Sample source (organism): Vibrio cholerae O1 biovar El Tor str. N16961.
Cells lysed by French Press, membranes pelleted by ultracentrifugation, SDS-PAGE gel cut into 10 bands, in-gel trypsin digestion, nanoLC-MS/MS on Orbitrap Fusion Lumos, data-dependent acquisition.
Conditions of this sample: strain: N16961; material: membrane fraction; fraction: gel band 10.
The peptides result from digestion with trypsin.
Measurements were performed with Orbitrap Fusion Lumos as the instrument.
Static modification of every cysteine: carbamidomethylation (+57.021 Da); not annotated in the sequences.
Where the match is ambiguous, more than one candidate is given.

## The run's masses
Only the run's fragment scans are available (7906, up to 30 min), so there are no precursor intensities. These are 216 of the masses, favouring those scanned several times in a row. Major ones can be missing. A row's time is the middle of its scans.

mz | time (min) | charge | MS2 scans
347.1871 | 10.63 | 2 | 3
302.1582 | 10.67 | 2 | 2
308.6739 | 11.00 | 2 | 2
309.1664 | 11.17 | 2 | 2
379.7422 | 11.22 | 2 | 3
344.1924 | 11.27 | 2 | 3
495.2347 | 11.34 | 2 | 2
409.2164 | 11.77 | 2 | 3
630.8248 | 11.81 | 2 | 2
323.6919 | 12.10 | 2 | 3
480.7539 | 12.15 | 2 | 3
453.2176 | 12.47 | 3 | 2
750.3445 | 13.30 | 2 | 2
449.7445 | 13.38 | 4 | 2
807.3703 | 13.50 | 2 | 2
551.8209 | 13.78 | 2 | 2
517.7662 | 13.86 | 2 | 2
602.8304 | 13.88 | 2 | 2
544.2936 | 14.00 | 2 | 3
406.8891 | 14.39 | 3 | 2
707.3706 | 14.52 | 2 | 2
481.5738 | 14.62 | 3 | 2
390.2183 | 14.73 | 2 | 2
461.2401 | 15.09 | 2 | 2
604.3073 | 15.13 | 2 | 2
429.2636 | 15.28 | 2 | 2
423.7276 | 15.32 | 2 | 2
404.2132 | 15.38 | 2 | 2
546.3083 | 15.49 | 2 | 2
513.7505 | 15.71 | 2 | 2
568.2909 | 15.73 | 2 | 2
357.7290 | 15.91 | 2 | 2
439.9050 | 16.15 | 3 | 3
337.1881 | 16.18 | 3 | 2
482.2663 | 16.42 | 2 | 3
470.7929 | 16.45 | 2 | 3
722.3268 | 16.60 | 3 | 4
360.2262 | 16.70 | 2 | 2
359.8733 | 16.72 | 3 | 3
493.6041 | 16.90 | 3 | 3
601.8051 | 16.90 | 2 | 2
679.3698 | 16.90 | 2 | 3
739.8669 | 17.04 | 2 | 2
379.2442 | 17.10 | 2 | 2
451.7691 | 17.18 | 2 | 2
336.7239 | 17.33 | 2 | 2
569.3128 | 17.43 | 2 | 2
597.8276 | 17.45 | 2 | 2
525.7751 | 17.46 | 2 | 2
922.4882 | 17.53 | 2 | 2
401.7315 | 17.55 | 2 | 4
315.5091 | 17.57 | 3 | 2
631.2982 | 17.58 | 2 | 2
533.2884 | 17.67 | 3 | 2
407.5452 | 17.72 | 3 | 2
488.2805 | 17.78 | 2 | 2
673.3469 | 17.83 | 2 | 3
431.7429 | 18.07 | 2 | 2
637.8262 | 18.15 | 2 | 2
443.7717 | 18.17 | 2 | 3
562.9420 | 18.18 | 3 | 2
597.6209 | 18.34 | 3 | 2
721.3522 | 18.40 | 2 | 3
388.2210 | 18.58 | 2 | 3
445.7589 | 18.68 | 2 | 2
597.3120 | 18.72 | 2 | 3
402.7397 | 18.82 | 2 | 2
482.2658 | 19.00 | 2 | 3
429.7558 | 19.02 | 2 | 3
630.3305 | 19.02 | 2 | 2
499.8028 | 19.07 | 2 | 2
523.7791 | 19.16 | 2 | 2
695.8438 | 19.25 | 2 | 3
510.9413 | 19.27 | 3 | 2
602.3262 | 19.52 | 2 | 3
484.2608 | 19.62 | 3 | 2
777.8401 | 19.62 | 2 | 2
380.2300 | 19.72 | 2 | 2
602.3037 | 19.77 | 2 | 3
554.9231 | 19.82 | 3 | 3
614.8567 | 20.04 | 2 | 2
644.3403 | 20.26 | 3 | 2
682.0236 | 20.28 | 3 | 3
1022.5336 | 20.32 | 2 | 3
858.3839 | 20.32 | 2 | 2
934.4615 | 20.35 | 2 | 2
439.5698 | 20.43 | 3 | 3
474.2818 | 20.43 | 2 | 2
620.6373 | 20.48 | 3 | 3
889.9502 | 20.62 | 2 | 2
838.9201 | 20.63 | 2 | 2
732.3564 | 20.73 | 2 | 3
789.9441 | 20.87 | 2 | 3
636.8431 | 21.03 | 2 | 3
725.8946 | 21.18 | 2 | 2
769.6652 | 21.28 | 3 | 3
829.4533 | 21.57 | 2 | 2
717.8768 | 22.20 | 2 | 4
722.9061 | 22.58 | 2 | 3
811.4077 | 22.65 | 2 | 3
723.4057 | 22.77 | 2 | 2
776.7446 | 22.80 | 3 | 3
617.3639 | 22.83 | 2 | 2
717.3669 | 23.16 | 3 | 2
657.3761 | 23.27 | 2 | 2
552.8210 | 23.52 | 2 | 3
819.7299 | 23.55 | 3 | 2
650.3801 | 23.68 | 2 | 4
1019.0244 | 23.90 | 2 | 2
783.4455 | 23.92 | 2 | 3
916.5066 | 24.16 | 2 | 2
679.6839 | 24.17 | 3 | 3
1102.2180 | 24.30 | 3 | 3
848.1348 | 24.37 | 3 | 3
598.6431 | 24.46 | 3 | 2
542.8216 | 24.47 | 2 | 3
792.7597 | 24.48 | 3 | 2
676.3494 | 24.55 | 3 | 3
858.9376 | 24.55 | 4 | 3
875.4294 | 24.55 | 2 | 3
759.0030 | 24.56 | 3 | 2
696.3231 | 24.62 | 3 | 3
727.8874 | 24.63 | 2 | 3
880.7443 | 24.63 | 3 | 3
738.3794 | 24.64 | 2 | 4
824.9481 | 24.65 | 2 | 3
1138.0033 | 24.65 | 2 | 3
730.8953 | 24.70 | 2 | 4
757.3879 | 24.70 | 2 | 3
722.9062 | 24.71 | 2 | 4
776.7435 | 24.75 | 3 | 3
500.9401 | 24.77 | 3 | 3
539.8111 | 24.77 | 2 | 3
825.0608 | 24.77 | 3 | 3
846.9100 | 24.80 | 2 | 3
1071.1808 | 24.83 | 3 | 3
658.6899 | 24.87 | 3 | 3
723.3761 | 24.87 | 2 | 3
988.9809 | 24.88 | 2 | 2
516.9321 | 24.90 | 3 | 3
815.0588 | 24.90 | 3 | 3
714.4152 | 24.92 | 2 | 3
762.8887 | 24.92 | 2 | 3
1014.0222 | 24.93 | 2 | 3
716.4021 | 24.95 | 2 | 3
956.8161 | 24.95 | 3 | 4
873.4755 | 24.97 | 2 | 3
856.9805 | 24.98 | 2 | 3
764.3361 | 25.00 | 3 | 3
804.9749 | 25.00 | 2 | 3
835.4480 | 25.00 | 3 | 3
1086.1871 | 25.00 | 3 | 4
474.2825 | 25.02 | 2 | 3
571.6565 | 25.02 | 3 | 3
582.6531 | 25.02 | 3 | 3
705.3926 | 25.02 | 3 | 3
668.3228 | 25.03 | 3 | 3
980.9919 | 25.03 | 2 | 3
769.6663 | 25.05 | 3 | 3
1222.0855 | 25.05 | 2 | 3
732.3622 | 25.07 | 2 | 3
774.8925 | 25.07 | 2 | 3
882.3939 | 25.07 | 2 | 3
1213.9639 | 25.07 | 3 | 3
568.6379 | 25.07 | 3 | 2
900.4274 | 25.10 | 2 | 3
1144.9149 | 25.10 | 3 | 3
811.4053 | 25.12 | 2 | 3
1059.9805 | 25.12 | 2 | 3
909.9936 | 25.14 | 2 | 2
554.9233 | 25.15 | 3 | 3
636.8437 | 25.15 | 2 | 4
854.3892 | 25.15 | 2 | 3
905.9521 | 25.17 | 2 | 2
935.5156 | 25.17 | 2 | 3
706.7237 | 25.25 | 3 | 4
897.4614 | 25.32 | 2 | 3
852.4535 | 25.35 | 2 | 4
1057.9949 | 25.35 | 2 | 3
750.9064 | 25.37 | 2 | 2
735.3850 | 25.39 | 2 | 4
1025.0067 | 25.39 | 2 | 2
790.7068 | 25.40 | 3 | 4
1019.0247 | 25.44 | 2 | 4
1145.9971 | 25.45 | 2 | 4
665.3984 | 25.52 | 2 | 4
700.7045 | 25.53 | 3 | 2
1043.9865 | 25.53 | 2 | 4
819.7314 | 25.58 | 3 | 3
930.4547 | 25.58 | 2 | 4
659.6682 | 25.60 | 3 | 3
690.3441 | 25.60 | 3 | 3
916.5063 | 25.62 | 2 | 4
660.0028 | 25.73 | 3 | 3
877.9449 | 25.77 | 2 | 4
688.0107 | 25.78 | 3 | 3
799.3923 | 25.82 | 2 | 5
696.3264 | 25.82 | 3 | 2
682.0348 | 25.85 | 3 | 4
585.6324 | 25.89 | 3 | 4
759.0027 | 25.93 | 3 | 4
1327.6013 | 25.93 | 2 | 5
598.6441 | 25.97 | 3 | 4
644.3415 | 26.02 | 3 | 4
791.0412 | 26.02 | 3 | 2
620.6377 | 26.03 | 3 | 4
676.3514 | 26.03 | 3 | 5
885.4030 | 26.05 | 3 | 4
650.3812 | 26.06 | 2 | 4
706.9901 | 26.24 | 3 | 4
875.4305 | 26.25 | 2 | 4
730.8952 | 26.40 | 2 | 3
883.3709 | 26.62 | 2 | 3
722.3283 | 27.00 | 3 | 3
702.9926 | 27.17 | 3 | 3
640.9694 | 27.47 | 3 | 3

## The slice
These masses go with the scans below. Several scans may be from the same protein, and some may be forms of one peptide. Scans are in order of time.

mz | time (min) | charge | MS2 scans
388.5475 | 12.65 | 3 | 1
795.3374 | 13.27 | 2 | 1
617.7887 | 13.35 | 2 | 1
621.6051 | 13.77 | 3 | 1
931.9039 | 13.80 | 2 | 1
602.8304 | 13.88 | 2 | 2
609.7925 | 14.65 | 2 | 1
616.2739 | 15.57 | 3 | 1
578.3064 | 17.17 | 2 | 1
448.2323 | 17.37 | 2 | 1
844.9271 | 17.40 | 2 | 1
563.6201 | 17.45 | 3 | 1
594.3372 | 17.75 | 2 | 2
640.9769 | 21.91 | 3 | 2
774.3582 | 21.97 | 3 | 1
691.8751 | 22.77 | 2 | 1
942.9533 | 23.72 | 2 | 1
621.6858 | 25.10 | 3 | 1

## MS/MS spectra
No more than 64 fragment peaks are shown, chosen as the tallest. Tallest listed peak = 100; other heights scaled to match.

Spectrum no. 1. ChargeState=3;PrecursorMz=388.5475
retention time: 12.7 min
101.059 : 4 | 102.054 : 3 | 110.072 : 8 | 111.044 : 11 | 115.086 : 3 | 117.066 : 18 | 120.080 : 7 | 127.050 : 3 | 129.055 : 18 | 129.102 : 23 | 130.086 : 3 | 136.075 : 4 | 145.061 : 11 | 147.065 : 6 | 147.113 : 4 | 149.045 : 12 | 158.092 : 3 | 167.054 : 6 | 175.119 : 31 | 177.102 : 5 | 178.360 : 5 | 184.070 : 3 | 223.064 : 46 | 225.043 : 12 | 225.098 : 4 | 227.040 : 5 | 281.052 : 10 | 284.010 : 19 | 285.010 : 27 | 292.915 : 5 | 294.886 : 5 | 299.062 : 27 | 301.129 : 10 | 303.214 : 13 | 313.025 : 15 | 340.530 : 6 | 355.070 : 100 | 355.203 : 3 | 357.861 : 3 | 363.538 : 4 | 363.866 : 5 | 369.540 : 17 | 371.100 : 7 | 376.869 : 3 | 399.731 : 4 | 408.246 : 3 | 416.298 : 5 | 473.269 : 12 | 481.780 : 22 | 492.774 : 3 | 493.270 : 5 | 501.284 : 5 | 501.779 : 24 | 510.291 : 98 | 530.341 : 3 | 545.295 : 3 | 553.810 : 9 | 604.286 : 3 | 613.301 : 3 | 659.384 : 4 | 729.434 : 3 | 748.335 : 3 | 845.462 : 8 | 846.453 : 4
Sequence: GSGFRENLKR
Certainty: secure, 99%
Source protein: HTH-type transcriptional regulator HexR (VC_1148, Q9KSV8)
Peak identities:
  175.119 y1
  303.214 y2
  416.298 y3
  530.341 y4
  659.384 y5
  408.246 y6++
  481.780 y7++
  510.291 y8++
  340.530 y8+++
  553.810 y9++
  369.540 y9+++
  145.061 b2
  748.335 b7
  158.092 y1-NH3
  399.731 y6-NH3++
  473.269 y7-NH3++
  501.284 y8-H2O++
  501.779 y8-NH3++
  545.295 y9-NH3++
  127.050 b2-H2O
  184.070 b3-H2O
  117.066 a2
  102.054 immonium E
  120.080 immonium F

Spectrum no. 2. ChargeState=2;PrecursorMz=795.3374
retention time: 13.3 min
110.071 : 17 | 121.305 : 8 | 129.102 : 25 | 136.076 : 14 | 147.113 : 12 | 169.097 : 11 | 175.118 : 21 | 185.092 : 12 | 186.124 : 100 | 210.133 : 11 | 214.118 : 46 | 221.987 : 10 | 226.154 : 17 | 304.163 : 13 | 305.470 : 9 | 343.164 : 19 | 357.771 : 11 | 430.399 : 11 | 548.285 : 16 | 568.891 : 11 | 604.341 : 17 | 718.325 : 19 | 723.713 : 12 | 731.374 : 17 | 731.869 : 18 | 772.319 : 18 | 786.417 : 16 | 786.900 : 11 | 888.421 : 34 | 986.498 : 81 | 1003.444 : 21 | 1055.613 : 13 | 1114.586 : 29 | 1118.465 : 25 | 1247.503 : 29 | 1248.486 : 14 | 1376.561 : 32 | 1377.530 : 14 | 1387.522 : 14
Sequence: NVEEDDGPDAYTHK
Certainty: secure, 99%
Source protein: HTH-type transcriptional regulator HexR (VC_1148, Q9KSV8)
Peak identities:
  147.113 y1
  548.285 y4
  888.421 y8
  1003.444 y9
  1118.465 y10
  1247.503 y11
  1376.561 y12
  214.118 b2
  343.164 b3
  129.102 y1-H2O
  186.124 a2
  110.071 immonium H
  136.076 immonium Y

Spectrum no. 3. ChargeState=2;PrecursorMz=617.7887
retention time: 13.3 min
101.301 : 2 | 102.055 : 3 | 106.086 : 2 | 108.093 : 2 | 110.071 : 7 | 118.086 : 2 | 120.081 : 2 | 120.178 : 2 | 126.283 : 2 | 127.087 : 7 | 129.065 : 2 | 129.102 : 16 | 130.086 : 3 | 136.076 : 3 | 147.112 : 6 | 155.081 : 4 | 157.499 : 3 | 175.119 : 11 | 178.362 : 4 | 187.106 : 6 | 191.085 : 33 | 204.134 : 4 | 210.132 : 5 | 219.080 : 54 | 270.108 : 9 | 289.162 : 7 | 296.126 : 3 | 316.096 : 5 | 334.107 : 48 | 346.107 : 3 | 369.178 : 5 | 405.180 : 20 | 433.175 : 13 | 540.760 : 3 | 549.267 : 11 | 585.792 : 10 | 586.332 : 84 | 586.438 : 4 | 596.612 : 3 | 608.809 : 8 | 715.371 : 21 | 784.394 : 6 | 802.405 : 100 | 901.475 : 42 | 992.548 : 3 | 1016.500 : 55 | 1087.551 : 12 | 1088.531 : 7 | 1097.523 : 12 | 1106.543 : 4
Sequence: M[Oxidation]ADVSEPTVNR
Certainty: secure, 99%
Source protein: HTH-type transcriptional regulator HexR (VC_1148, Q9KSV8)
Peak identities:
  175.119 y1
  289.162 y2
  586.332 y5
  715.371 y6
  802.405 y7
  901.475 y8
  1016.500 y9
  219.080 b2
  334.107 b3
  433.175 b4
  784.394 y7-H2O
  155.081 b2-CH4SO
  270.108 b3-CH4SO
  316.096 b3-H2O
  369.178 b4-CH4SO
  191.085 a2
  405.180 a4
  585.792 prec-CH4SO++
  187.106 internal VS
  102.055 immonium E

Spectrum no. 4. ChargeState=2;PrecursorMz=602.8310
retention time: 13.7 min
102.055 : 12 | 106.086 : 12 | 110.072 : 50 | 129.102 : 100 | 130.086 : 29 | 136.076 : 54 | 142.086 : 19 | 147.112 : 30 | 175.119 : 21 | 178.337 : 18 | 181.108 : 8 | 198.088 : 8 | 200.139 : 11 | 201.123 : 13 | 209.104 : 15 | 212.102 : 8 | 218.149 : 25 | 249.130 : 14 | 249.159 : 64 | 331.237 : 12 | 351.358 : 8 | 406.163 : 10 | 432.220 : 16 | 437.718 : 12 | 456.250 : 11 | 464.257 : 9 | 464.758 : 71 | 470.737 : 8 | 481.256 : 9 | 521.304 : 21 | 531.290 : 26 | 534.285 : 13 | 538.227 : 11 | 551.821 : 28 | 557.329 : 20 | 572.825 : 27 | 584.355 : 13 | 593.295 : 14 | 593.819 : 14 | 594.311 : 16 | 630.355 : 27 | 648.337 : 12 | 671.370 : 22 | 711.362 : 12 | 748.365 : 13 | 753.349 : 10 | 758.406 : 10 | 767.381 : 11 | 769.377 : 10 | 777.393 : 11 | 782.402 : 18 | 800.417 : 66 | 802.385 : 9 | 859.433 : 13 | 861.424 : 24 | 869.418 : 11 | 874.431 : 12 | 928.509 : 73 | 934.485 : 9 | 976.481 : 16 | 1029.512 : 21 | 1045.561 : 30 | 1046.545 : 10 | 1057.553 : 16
Sequence: YLKENPEIAK
Certainty: secure, 99%
Source protein: Protein RecA (recA, P45383)
Peak identities:
  147.112 y1
  218.149 y2
  331.237 y3
  557.329 y5
  671.370 y6
  800.417 y7
  928.509 y8
  464.758 y8++
  521.304 y9++
  534.285 b4
  648.337 b5
  874.431 b7
  437.718 b7++
  129.102 y1-H2O
  130.086 y1-NH3
  200.139 y2-H2O
  201.123 y2-NH3
  782.402 y7-H2O
  456.250 y8-NH3++
  249.159 a2
  593.819 prec-H2O++
  594.311 prec-NH3++
  212.102 internal NP
  102.055 immonium E
  136.076 immonium Y

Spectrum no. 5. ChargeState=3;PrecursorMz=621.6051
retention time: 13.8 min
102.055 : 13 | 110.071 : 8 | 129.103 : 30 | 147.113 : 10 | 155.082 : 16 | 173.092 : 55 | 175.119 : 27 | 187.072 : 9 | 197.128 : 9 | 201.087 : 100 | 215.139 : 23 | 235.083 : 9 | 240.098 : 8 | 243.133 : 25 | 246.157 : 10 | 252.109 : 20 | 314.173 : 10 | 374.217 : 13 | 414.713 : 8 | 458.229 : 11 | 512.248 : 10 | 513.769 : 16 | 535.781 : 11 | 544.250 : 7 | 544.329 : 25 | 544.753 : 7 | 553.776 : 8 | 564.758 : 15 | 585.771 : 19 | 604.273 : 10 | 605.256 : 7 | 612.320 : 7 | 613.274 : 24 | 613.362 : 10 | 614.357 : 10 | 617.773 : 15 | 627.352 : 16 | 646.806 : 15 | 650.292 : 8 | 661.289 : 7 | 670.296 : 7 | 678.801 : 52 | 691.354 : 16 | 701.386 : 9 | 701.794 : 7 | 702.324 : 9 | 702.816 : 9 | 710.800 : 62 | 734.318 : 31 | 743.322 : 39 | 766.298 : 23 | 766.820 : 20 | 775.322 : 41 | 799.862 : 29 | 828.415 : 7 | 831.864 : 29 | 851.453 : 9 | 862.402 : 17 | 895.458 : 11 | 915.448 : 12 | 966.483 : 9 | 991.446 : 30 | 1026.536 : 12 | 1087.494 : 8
Sequence: AEIEGEM[Oxidation]GDSHM[Oxidation]GLQAR
Certainty: secure, 99%
Source protein: Protein RecA (recA, P45383)
Peak identities:
  175.119 y1
  246.157 y2
  374.217 y3
  691.354 y6
  828.415 y7
  414.713 y7++
  915.448 y8
  458.229 y8++
  1087.494 y10
  544.250 y10++
  617.773 y11++
  710.800 y13++
  775.322 y14++
  831.864 y15++
  201.087 b2
  314.173 b3
  851.453 y8-CH4SO
  512.248 y10-CH4SO++
  585.771 y11-CH4SO++
  678.801 y13-CH4SO++
  701.794 y13-H2O++
  743.322 y14-CH4SO++
  799.862 y15-CH4SO++
  173.092 a2
  187.072 internal EG
  215.139 internal EI-CO
  243.133 internal EI
  102.055 immonium E
  110.071 immonium H
  544.753 y10++ isotope

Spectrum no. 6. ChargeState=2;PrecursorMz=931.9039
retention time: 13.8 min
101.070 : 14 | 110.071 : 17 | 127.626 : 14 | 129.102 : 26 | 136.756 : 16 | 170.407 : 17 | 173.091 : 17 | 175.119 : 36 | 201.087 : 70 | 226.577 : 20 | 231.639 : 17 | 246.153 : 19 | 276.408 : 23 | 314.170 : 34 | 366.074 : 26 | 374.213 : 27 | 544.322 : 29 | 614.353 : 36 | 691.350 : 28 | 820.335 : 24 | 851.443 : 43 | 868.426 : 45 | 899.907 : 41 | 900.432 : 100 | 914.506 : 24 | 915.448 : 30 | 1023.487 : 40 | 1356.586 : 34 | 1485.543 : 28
Same neutral mass as scan 5, at another charge and at about the same time. The peaks in common include that scan's b2, b3, y1, y2, y3, y6 and y8.
Sequence: AEIEGEM[Oxidation]GDSHM[Oxidation]GLQAR
Certainty: secure, 99%
Source protein: Protein RecA (recA, P45383)
Peak identities:
  175.119 y1
  246.153 y2
  374.213 y3
  544.322 y5
  691.350 y6
  915.448 y8
  201.087 b2
  314.170 b3
  851.443 y8-CH4SO
  1356.586 y13-CH4SO
  173.091 a2
  899.907 prec-CH4SO++
  101.070 immonium Q
  110.071 immonium H

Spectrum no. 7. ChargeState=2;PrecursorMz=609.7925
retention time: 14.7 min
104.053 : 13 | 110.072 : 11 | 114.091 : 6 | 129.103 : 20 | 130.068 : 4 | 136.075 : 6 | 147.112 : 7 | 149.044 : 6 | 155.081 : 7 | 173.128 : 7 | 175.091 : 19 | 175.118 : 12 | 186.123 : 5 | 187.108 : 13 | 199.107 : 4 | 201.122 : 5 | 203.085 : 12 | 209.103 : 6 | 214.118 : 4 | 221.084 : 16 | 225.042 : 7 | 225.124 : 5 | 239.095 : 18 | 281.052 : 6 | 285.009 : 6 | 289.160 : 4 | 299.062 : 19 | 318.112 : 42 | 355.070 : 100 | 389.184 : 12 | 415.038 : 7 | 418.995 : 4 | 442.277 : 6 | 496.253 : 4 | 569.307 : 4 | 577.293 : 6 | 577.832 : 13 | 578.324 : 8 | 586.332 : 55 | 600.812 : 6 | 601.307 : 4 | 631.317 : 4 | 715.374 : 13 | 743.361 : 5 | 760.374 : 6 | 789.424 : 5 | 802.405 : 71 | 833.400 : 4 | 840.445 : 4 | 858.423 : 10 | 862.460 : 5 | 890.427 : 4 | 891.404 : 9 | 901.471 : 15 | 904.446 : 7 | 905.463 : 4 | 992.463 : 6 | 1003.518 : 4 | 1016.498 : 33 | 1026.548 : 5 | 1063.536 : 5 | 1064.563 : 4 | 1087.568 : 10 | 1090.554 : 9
Compared with scan 3, the neutral mass is about 15.99 Da lighter. Recurring here: that scan's y1, y2, y5, y6, y7, y8 and y9. Shifted by that mass: scan 3's b2 to 203.085, b3 to 318.112.
Sequence: MADVSEPTVNR
Certainty: secure, 99%
Source protein: HTH-type transcriptional regulator HexR (VC_1148, Q9KSV8)
Peak identities:
  175.118 y1
  289.160 y2
  586.332 y5
  715.374 y6
  802.405 y7
  901.471 y8
  1016.498 y9
  203.085 b2
  318.112 b3
  569.307 y5-NH3
  175.091 a2
  104.053 immonium M

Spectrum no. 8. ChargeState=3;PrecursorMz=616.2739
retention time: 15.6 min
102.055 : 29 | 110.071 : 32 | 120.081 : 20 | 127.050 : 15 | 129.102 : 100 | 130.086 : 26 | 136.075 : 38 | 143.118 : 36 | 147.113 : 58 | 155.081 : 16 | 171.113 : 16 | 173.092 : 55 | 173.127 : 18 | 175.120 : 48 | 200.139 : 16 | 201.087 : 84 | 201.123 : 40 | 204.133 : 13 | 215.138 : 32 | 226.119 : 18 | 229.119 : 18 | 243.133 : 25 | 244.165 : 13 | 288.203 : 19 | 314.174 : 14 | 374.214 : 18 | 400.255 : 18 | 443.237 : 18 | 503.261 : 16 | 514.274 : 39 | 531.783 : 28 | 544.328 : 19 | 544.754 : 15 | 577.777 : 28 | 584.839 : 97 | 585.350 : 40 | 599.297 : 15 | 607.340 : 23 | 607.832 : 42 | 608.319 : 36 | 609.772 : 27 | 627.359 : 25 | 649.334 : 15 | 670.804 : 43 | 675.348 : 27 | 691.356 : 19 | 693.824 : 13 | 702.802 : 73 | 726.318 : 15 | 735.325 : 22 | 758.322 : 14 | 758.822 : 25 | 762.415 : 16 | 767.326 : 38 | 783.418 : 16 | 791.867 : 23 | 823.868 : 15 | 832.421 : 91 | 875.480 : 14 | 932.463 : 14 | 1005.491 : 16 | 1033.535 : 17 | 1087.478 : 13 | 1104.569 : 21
Relative to scan 6, this peptide measures about 15.99 Da lighter. Shared peaks include scan 6's b2, b3, y1, y3, y5 and y6.
Sequence: AEIEGEMGDSHM[Oxidation]GLQAR
Certainty: secure, 98%
Source protein: Protein RecA (recA, P45383)
Peak identities:
  175.120 y1
  374.214 y3
  544.328 y5
  691.356 y6
  609.772 y11++
  702.802 y13++
  767.326 y14++
  823.868 y15++
  201.087 b2
  314.174 b3
  627.359 y6-CH4SO
  577.777 y11-CH4SO++
  670.804 y13-CH4SO++
  735.325 y14-CH4SO++
  758.322 y14-H2O++
  758.822 y14-NH3++
  791.867 y15-CH4SO++
  173.092 a2
  102.055 immonium E
  110.071 immonium H

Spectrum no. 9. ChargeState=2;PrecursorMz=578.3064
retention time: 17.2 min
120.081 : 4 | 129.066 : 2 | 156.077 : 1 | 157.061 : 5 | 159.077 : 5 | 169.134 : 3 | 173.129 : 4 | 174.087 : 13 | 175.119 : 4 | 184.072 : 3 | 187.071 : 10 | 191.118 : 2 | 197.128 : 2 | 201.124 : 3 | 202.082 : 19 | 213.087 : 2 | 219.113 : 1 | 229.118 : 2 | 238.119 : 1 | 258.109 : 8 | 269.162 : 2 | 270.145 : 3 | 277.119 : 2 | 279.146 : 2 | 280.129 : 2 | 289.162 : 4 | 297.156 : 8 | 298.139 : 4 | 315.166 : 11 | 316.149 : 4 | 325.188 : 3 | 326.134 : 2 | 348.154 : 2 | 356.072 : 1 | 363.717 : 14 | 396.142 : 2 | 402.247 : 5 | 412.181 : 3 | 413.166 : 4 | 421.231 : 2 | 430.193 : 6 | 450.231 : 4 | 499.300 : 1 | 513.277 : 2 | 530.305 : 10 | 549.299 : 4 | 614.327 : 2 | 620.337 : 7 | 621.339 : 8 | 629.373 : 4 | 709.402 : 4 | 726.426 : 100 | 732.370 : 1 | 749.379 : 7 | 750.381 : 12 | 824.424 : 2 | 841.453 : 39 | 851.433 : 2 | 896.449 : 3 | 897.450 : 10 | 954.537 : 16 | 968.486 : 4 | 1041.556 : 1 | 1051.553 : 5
Sequence: NSLDPVQINR
Certainty: probable, 90%
Source protein: HTH-type transcriptional regulator HexR (VC_1148, Q9KSV8)
Peak identities:
  175.119 y1
  289.162 y2
  402.247 y3
  530.305 y4
  629.373 y5
  726.426 y6
  363.717 y6++
  841.453 y7
  421.231 y7++
  954.537 y8
  202.082 b2
  315.166 b3
  430.193 b4
  513.277 y4-NH3
  709.402 y6-NH3
  824.424 y7-NH3
  184.072 b2-H2O
  297.156 b3-H2O
  298.139 b3-NH3
  412.181 b4-H2O
  413.166 b4-NH3
  174.087 a2
  169.134 internal PV-CO
  173.129 internal SL-CO
  197.128 internal PV
  201.124 internal SL
  213.087 internal DP
  229.118 internal LD
  316.149 internal SLD
  325.188 internal PVQ
Probably mixed in: DAAFEAVTSSR, 2+, precursor 577.28. Ions: b2 187.071, b3 258.109, y4 450.231, y5 549.299, y6 620.337, y7 749.379, y8 896.449

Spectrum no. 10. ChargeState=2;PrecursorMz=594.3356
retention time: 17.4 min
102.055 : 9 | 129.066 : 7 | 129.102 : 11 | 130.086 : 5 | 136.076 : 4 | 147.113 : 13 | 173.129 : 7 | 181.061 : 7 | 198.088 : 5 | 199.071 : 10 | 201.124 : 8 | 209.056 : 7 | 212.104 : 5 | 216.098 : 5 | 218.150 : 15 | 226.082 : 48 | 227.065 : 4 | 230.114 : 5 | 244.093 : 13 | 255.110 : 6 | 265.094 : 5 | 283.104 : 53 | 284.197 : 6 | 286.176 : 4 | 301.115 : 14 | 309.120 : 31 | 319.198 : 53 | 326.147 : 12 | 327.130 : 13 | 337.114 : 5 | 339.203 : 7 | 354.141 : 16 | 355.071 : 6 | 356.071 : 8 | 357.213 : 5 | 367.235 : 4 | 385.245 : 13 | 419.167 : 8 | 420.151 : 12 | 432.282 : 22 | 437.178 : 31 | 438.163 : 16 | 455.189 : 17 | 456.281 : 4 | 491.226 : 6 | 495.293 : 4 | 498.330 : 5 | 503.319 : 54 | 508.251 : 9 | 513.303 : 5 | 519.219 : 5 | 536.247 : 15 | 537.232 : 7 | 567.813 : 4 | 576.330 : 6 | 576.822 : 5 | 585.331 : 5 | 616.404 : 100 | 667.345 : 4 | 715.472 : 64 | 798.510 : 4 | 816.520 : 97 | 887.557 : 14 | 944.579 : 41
Sequence: ENGATVIAITAK
Certainty: secure, 99%
Source protein: HTH-type transcriptional regulator HexR (VC_1148, Q9KSV8)
Peak identities:
  147.113 y1
  218.150 y2
  319.198 y3
  432.282 y4
  503.319 y5
  616.404 y6
  715.472 y7
  816.520 y8
  887.557 y9
  944.579 y10
  244.093 b2
  301.115 b3
  129.102 y1-H2O
  130.086 y1-NH3
  201.124 y2-NH3
  798.510 y8-H2O
  226.082 b2-H2O
  227.065 b2-NH3
  283.104 b3-H2O
  354.141 b4-H2O
  455.189 b5-H2O
  667.345 b7-H2O
  102.055 a1
  216.098 a2
  585.331 prec-H2O++
  129.066 internal GA
  212.104 internal GAT-H2O
  230.114 internal GAT
  284.197 internal VIA
  286.176 internal AIT
  357.213 internal AITA
  385.245 internal ATVI

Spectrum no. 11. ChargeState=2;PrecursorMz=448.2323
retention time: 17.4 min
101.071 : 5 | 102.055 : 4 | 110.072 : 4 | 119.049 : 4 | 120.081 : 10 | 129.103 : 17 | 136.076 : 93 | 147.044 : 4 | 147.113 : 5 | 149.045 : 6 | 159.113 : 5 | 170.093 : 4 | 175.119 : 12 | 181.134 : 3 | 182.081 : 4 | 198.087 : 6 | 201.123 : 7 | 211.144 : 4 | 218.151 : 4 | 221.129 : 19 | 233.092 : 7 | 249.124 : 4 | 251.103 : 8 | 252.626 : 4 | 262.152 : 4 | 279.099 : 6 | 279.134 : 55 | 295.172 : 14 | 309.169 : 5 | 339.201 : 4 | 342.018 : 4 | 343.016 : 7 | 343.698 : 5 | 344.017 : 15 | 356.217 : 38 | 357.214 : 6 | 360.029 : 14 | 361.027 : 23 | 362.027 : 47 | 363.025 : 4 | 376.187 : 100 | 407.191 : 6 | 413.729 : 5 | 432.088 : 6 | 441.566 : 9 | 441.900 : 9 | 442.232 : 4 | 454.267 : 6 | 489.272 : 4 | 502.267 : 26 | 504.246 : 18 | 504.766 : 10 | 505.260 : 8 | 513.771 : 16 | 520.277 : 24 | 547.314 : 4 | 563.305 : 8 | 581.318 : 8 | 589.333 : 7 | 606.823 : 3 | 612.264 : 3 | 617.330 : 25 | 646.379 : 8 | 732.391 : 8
Sequence: YDKLPPY
Certainty: secure, 99%
Source protein: HTH-type transcriptional regulator HexR (VC_1148, Q9KSV8)
Peak identities:
  182.081 y1
  279.134 y2
  376.187 y3
  489.272 y4
  732.391 y6
  279.099 b2
  407.191 b3
  520.277 b4
  617.330 b5
  309.169 b5++
  502.267 b4-H2O
  251.103 a2
  589.333 a5
  211.144 internal LP
  357.214 internal DKL
  454.267 internal DKLP
  136.076 immonium Y

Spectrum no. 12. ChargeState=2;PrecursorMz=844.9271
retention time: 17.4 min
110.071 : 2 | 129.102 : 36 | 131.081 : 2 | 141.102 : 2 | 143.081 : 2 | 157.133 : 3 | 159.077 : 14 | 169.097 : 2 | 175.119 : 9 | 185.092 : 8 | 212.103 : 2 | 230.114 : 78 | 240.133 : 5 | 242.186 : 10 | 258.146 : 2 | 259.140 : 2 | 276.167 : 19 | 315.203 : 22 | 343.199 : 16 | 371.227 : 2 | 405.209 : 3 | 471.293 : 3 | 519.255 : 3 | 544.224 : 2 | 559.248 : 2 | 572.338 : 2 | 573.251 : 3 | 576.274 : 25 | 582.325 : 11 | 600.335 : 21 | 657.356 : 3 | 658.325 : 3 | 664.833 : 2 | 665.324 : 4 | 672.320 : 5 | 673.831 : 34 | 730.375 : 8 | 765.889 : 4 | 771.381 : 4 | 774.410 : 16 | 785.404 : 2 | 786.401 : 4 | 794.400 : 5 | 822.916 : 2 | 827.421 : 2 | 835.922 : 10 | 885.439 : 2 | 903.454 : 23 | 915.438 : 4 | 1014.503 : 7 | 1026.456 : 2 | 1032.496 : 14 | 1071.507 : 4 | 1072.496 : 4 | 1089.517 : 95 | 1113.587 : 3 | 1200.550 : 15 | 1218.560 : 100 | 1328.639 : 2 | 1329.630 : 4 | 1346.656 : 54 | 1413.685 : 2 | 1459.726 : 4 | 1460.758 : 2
Sequence: TGAIKEGEEVVGNETR
Certainty: secure, 99%
Source protein: Protein RecA (recA, P45383)
Peak identities:
  175.119 y1
  276.167 y2
  405.209 y3
  519.255 y4
  576.274 y5
  774.410 y7
  903.454 y8
  1032.496 y9
  1089.517 y10
  1218.560 y11
  1346.656 y12
  673.831 y12++
  1459.726 y13
  730.375 y13++
  765.889 y14++
  794.400 y15++
  159.077 b2
  230.114 b3
  343.199 b4
  471.293 b5
  600.335 b6
  657.356 b7
  786.401 b8
  915.438 b9
  1014.503 b10
  1113.587 b11
  1413.685 b14
  259.140 y2-NH3
  559.248 y5-NH3
  885.439 y8-H2O
  1071.507 y10-H2O
  1072.496 y10-NH3
  1200.550 y11-H2O
  1328.639 y12-H2O
  1329.630 y12-NH3
  665.324 y12-NH3++
  785.404 y15-H2O++
  212.103 b3-H2O
  582.325 b6-H2O
  131.081 a2
  315.203 a4
  572.338 a6
  835.922 prec-H2O++
  240.133 internal KE-H2O
  242.186 internal IK
  258.146 internal KE
  371.227 internal IKE

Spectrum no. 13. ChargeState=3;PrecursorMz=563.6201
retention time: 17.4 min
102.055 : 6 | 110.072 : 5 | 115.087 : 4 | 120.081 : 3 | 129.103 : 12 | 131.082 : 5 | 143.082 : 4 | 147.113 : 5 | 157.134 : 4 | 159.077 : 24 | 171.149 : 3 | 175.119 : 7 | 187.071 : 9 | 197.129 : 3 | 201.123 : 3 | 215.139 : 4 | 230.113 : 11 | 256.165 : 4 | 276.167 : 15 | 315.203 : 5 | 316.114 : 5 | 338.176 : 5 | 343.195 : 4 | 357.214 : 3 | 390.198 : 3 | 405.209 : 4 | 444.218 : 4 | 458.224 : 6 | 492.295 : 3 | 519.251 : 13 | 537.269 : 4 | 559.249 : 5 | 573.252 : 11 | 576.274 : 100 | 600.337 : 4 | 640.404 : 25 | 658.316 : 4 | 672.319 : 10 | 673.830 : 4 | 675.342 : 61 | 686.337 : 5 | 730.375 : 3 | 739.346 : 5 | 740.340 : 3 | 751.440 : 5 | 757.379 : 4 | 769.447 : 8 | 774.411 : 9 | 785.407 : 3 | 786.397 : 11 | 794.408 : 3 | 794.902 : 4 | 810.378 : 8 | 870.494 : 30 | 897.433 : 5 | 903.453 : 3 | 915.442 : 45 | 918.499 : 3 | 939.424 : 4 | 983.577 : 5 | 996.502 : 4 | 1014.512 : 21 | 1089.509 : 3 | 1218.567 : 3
The same neutral mass as scan 12, in a different charge state and at about the same time. Shared peaks include that scan's y5, y7, y8, y10, y11, y12++, y13++ and y15++.
Sequence: TGAIKEGEEVVGNETR
Certainty: secure, 99%
Source protein: Protein RecA (recA, P45383)
Peak identities:
  175.119 y1
  276.167 y2
  405.209 y3
  519.251 y4
  576.274 y5
  675.342 y6
  338.176 y6++
  774.411 y7
  903.453 y8
  1089.509 y10
  1218.567 y11
  673.830 y12++
  730.375 y13++
  794.408 y15++
  159.077 b2
  230.113 b3
  343.195 b4
  600.337 b6
  786.397 b8
  915.442 b9
  458.224 b9++
  1014.512 b10
  559.249 y5-NH3
  658.316 y6-NH3
  757.379 y7-NH3
  897.433 b9-H2O
  996.502 b10-H2O
  131.082 a2
  315.203 a4
  187.071 internal EG
  256.165 internal VVG
  316.114 internal EGE
  102.055 immonium E

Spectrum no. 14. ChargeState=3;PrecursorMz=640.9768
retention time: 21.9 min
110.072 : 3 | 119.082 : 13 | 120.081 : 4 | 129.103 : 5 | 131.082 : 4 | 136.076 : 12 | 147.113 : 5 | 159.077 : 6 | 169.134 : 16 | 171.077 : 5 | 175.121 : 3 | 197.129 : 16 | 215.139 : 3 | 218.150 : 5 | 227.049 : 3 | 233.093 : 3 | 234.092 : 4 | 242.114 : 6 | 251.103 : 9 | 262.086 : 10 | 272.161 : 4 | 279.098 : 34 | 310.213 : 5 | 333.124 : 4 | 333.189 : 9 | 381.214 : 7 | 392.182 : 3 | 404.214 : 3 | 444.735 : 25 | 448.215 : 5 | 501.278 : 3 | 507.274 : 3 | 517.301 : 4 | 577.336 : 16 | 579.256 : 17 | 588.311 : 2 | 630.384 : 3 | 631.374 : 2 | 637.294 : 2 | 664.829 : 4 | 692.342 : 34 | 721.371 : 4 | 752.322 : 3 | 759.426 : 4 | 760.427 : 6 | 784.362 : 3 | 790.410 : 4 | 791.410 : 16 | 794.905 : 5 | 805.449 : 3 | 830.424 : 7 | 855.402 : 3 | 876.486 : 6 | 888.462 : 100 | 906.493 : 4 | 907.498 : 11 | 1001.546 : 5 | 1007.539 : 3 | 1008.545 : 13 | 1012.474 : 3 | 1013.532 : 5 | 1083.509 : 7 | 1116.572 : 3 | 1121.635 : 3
Sequence: TCAFIDAEHALDPVYAK
Certainty: secure, 99%
Source protein: Protein RecA (recA, P45383)
Peak identities:
  147.113 y1
  218.150 y2
  381.214 y3
  577.336 y5
  805.449 y7
  876.486 y8
  507.274 y9++
  664.829 y12++
  721.371 y13++
  794.905 y14++
  830.424 y15++
  262.086 b2
  333.124 b3
  129.103 y1-H2O
  234.092 a2
  110.072 immonium H
  120.081 immonium F
  136.076 immonium Y
Probably mixed in: SALTFEIIQEK, 2+, precursor 639.85. Ions: b2 159.077, b3 272.161, y3 404.214, y4 517.301, y5 630.384, y6 759.426, y7 906.493, y8 1007.539

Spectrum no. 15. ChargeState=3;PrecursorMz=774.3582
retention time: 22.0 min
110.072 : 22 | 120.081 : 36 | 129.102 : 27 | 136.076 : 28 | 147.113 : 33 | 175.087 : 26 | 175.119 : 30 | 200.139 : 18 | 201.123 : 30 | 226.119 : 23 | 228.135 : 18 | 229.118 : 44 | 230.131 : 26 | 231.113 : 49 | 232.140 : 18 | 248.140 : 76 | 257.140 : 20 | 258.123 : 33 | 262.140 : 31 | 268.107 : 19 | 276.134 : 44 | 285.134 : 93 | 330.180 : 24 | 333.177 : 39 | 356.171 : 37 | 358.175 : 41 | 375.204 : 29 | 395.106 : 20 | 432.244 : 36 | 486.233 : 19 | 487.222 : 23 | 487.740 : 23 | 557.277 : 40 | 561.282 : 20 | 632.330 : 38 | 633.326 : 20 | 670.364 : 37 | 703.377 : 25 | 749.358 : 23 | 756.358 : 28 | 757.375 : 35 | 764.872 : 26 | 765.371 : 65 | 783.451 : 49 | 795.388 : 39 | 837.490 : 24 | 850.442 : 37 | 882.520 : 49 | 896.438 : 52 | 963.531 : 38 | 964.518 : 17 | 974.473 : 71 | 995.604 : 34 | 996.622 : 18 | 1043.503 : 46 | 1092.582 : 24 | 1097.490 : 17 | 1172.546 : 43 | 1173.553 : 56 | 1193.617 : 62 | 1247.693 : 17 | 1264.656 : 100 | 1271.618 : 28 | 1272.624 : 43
Sequence: M[Oxidation]SCINCTDNDVIVLISHTGR
Certainty: probable, 90%
Source protein: HTH-type transcriptional regulator HexR (VC_1148, Q9KSV8)
Peak identities:
  175.119 y1
  232.140 y2
  557.277 y5
  670.364 y6
  783.451 y7
  882.520 y8
  995.604 y9
  850.442 y15++
  395.106 b3
  110.072 immonium H
Probably mixed in: FHATELFSLGAEAR, 2+, precursor 774.89. Ions: b2 285.134, b3 356.171, y7 703.377, y9 963.531, y11 1193.617, y12 1264.656

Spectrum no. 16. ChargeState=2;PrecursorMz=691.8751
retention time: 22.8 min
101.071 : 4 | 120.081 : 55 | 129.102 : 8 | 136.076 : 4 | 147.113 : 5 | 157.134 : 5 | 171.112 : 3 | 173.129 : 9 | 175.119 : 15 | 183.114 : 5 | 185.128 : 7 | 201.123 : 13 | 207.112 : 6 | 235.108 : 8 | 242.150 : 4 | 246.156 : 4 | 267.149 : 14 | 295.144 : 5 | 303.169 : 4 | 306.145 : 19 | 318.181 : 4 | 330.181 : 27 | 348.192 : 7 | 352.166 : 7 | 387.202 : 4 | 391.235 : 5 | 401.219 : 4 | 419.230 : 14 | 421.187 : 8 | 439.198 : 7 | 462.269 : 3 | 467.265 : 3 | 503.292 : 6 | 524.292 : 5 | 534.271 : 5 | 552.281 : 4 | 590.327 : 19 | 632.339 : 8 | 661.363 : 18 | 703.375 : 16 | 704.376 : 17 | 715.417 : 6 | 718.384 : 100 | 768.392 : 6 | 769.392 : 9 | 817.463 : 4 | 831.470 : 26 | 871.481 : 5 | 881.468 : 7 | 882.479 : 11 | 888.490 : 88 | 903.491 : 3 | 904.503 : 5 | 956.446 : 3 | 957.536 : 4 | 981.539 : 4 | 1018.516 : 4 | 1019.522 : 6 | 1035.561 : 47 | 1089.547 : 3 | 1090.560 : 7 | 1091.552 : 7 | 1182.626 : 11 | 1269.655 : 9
Sequence: ISFFGLGASSAVAR
Certainty: secure, 99%
Source protein: HTH-type transcriptional regulator HexR (VC_1148, Q9KSV8)
Peak identities:
  175.119 y1
  246.156 y2
  503.292 y5
  590.327 y6
  661.363 y7
  718.384 y8
  831.470 y9
  888.490 y10
  1035.561 y11
  1182.626 y12
  1269.655 y13
  201.123 b2
  348.192 b3
  552.281 b5
  183.114 b2-H2O
  330.181 b3-H2O
  534.271 b5-H2O
  704.376 b7-H2O
  173.129 a2
  171.112 internal GL
  207.112 internal SF-CO
  235.108 internal SF
  242.150 internal LGA
  267.149 internal FF-CO
  295.144 internal FF
  318.181 internal FGL
  352.166 internal FFG
  439.198 internal SFFG
  120.081 immonium F
Probably mixed in: KPELDGQLVADSIASQLER, 3+, precursor 690.37. Ions: y5 632.339, y6 703.375, b7 768.392, b8 881.468, y8 903.491, y9 1018.516, y10 1089.547

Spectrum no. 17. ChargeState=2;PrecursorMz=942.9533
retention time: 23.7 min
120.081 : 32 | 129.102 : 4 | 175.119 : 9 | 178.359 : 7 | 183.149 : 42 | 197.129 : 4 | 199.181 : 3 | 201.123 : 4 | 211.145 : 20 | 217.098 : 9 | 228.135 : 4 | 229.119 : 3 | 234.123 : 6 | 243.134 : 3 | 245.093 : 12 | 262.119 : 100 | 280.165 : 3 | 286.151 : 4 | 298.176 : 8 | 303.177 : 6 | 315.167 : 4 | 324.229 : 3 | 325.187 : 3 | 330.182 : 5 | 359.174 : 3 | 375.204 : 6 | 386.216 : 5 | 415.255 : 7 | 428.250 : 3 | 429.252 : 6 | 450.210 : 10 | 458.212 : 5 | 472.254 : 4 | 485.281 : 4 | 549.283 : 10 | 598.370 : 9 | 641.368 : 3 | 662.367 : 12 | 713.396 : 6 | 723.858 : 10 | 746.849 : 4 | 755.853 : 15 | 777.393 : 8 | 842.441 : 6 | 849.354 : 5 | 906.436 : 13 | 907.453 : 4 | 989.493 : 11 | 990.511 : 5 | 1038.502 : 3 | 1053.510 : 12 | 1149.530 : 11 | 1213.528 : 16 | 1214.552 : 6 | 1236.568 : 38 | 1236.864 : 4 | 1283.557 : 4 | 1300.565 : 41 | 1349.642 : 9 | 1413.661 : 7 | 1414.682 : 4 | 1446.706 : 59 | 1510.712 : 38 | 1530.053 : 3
Sequence: FNIPISCFEDIVM[Oxidation]QR
Certainty: secure, 99%
Source protein: HTH-type transcriptional regulator HexR (VC_1148, Q9KSV8)
Peak identities:
  175.119 y1
  303.177 y2
  450.210 y3
  549.283 y4
  662.367 y5
  777.393 y6
  906.436 y7
  1053.510 y8
  1213.528 y9
  1300.565 y10
  1413.661 y11
  1510.712 y12
  755.853 y12++
  262.119 b2
  375.204 b3
  472.254 b4
  286.151 y2-NH3
  386.216 y3-CH4SO
  485.281 y4-CH4SO
  598.370 y5-CH4SO
  713.396 y6-CH4SO
  842.441 y7-CH4SO
  1149.530 y9-CH4SO
  1236.568 y10-CH4SO
  1283.557 y10-NH3
  1446.706 y12-CH4SO
  723.858 y12-CH4SO++
  746.849 y12-H2O++
  245.093 b2-NH3
  234.123 a2
  183.149 internal IP-CO
  201.123 internal IS
  211.145 internal IP
  228.135 internal NI
  229.119 internal DI
  280.165 internal PIS-H2O
  298.176 internal PIS
  324.229 internal IPI
  325.187 internal NIP
  120.081 immonium F

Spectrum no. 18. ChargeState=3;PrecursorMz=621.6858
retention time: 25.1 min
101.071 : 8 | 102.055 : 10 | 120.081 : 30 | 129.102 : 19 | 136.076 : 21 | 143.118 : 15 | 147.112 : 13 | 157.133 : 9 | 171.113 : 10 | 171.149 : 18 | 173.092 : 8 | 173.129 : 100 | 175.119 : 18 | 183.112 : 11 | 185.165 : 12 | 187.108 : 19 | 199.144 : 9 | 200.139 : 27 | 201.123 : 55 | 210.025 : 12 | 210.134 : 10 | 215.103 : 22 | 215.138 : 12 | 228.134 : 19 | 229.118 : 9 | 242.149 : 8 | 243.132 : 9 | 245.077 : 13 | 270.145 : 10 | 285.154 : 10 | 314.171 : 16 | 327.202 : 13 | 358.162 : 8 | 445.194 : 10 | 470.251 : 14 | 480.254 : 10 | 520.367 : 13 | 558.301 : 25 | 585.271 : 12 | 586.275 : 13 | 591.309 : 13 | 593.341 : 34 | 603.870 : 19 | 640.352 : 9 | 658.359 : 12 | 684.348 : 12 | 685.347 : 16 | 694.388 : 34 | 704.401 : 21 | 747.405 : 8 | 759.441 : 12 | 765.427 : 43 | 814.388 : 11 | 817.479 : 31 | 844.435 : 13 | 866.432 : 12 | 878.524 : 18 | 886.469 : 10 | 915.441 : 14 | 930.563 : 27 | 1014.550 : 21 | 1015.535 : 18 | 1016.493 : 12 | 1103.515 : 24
Sequence: VVQMTVIDVLATGFTLR
Certainty: secure, 99%
Source protein: HTH-type transcriptional regulator HexR (VC_1148, Q9KSV8)
Peak identities:
  175.119 y1
  593.341 y5
  694.388 y6
  765.427 y7
  199.144 b2
  327.202 b3
  658.359 b6
  886.469 b8
  640.352 b6-H2O
  171.149 a2
  101.071 immonium Q
  120.081 immonium F
Probably mixed in: DVVILLDSITR, 2+, precursor 622.37. Ions: b2 215.103, b3 314.171, y5 591.309, y7 817.479, y8 930.563

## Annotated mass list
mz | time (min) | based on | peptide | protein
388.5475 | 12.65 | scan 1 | GSGFRENLKR | HTH-type transcriptional regulator HexR (Q9KSV8)
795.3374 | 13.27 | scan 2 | NVEEDDGPDAYTHK | HTH-type transcriptional regulator HexR (Q9KSV8)
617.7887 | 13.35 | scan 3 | M[Oxidation]ADVSEPTVNR | HTH-type transcriptional regulator HexR (Q9KSV8)
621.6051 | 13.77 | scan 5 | AEIEGEM[Oxidation]GDSHM[Oxidation]GLQAR | recA
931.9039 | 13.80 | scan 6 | AEIEGEM[Oxidation]GDSHM[Oxidation]GLQAR | recA
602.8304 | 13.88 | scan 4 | YLKENPEIAK | recA
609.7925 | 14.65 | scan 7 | MADVSEPTVNR | HTH-type transcriptional regulator HexR (Q9KSV8)
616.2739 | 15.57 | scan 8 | AEIEGEMGDSHM[Oxidation]GLQAR | recA
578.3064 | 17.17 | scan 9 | NSLDPVQINR | HTH-type transcriptional regulator HexR (Q9KSV8)
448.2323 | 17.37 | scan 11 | YDKLPPY | HTH-type transcriptional regulator HexR (Q9KSV8)
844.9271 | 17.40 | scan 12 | TGAIKEGEEVVGNETR | recA
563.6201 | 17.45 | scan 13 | TGAIKEGEEVVGNETR | recA
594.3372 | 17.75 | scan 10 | ENGATVIAITAK | HTH-type transcriptional regulator HexR (Q9KSV8)
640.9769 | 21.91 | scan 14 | TCAFIDAEHALDPVYAK | recA
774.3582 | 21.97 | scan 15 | M[Oxidation]SCINCTDNDVIVLISHTGR | HTH-type transcriptional regulator HexR (Q9KSV8)
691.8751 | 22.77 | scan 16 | ISFFGLGASSAVAR | HTH-type transcriptional regulator HexR (Q9KSV8)
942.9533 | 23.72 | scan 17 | FNIPISCFEDIVM[Oxidation]QR | HTH-type transcriptional regulator HexR (Q9KSV8)
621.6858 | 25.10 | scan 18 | VVQMTVIDVLATGFTLR | HTH-type transcriptional regulator HexR (Q9KSV8)

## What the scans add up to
- Scans 1, 2, 3, 7, 9, 10, 11, 15, 16, 17 and 18: 10 peptides of HTH-type transcriptional regulator HexR (VC_1148, Q9KSV8). These scans cover residues 43-53, 84-97, 111-120, 131-144, 153-187, 200-211, 241-257, 259-268 and 278-284 of its 284 residues.
- Scans 4, 5, 6, 8, 12, 13 and 14: 4 peptides of Protein RecA (recA, P45383). These scans cover residues 88-104, 152-168, 227-242 and 307-316 of its 354 residues.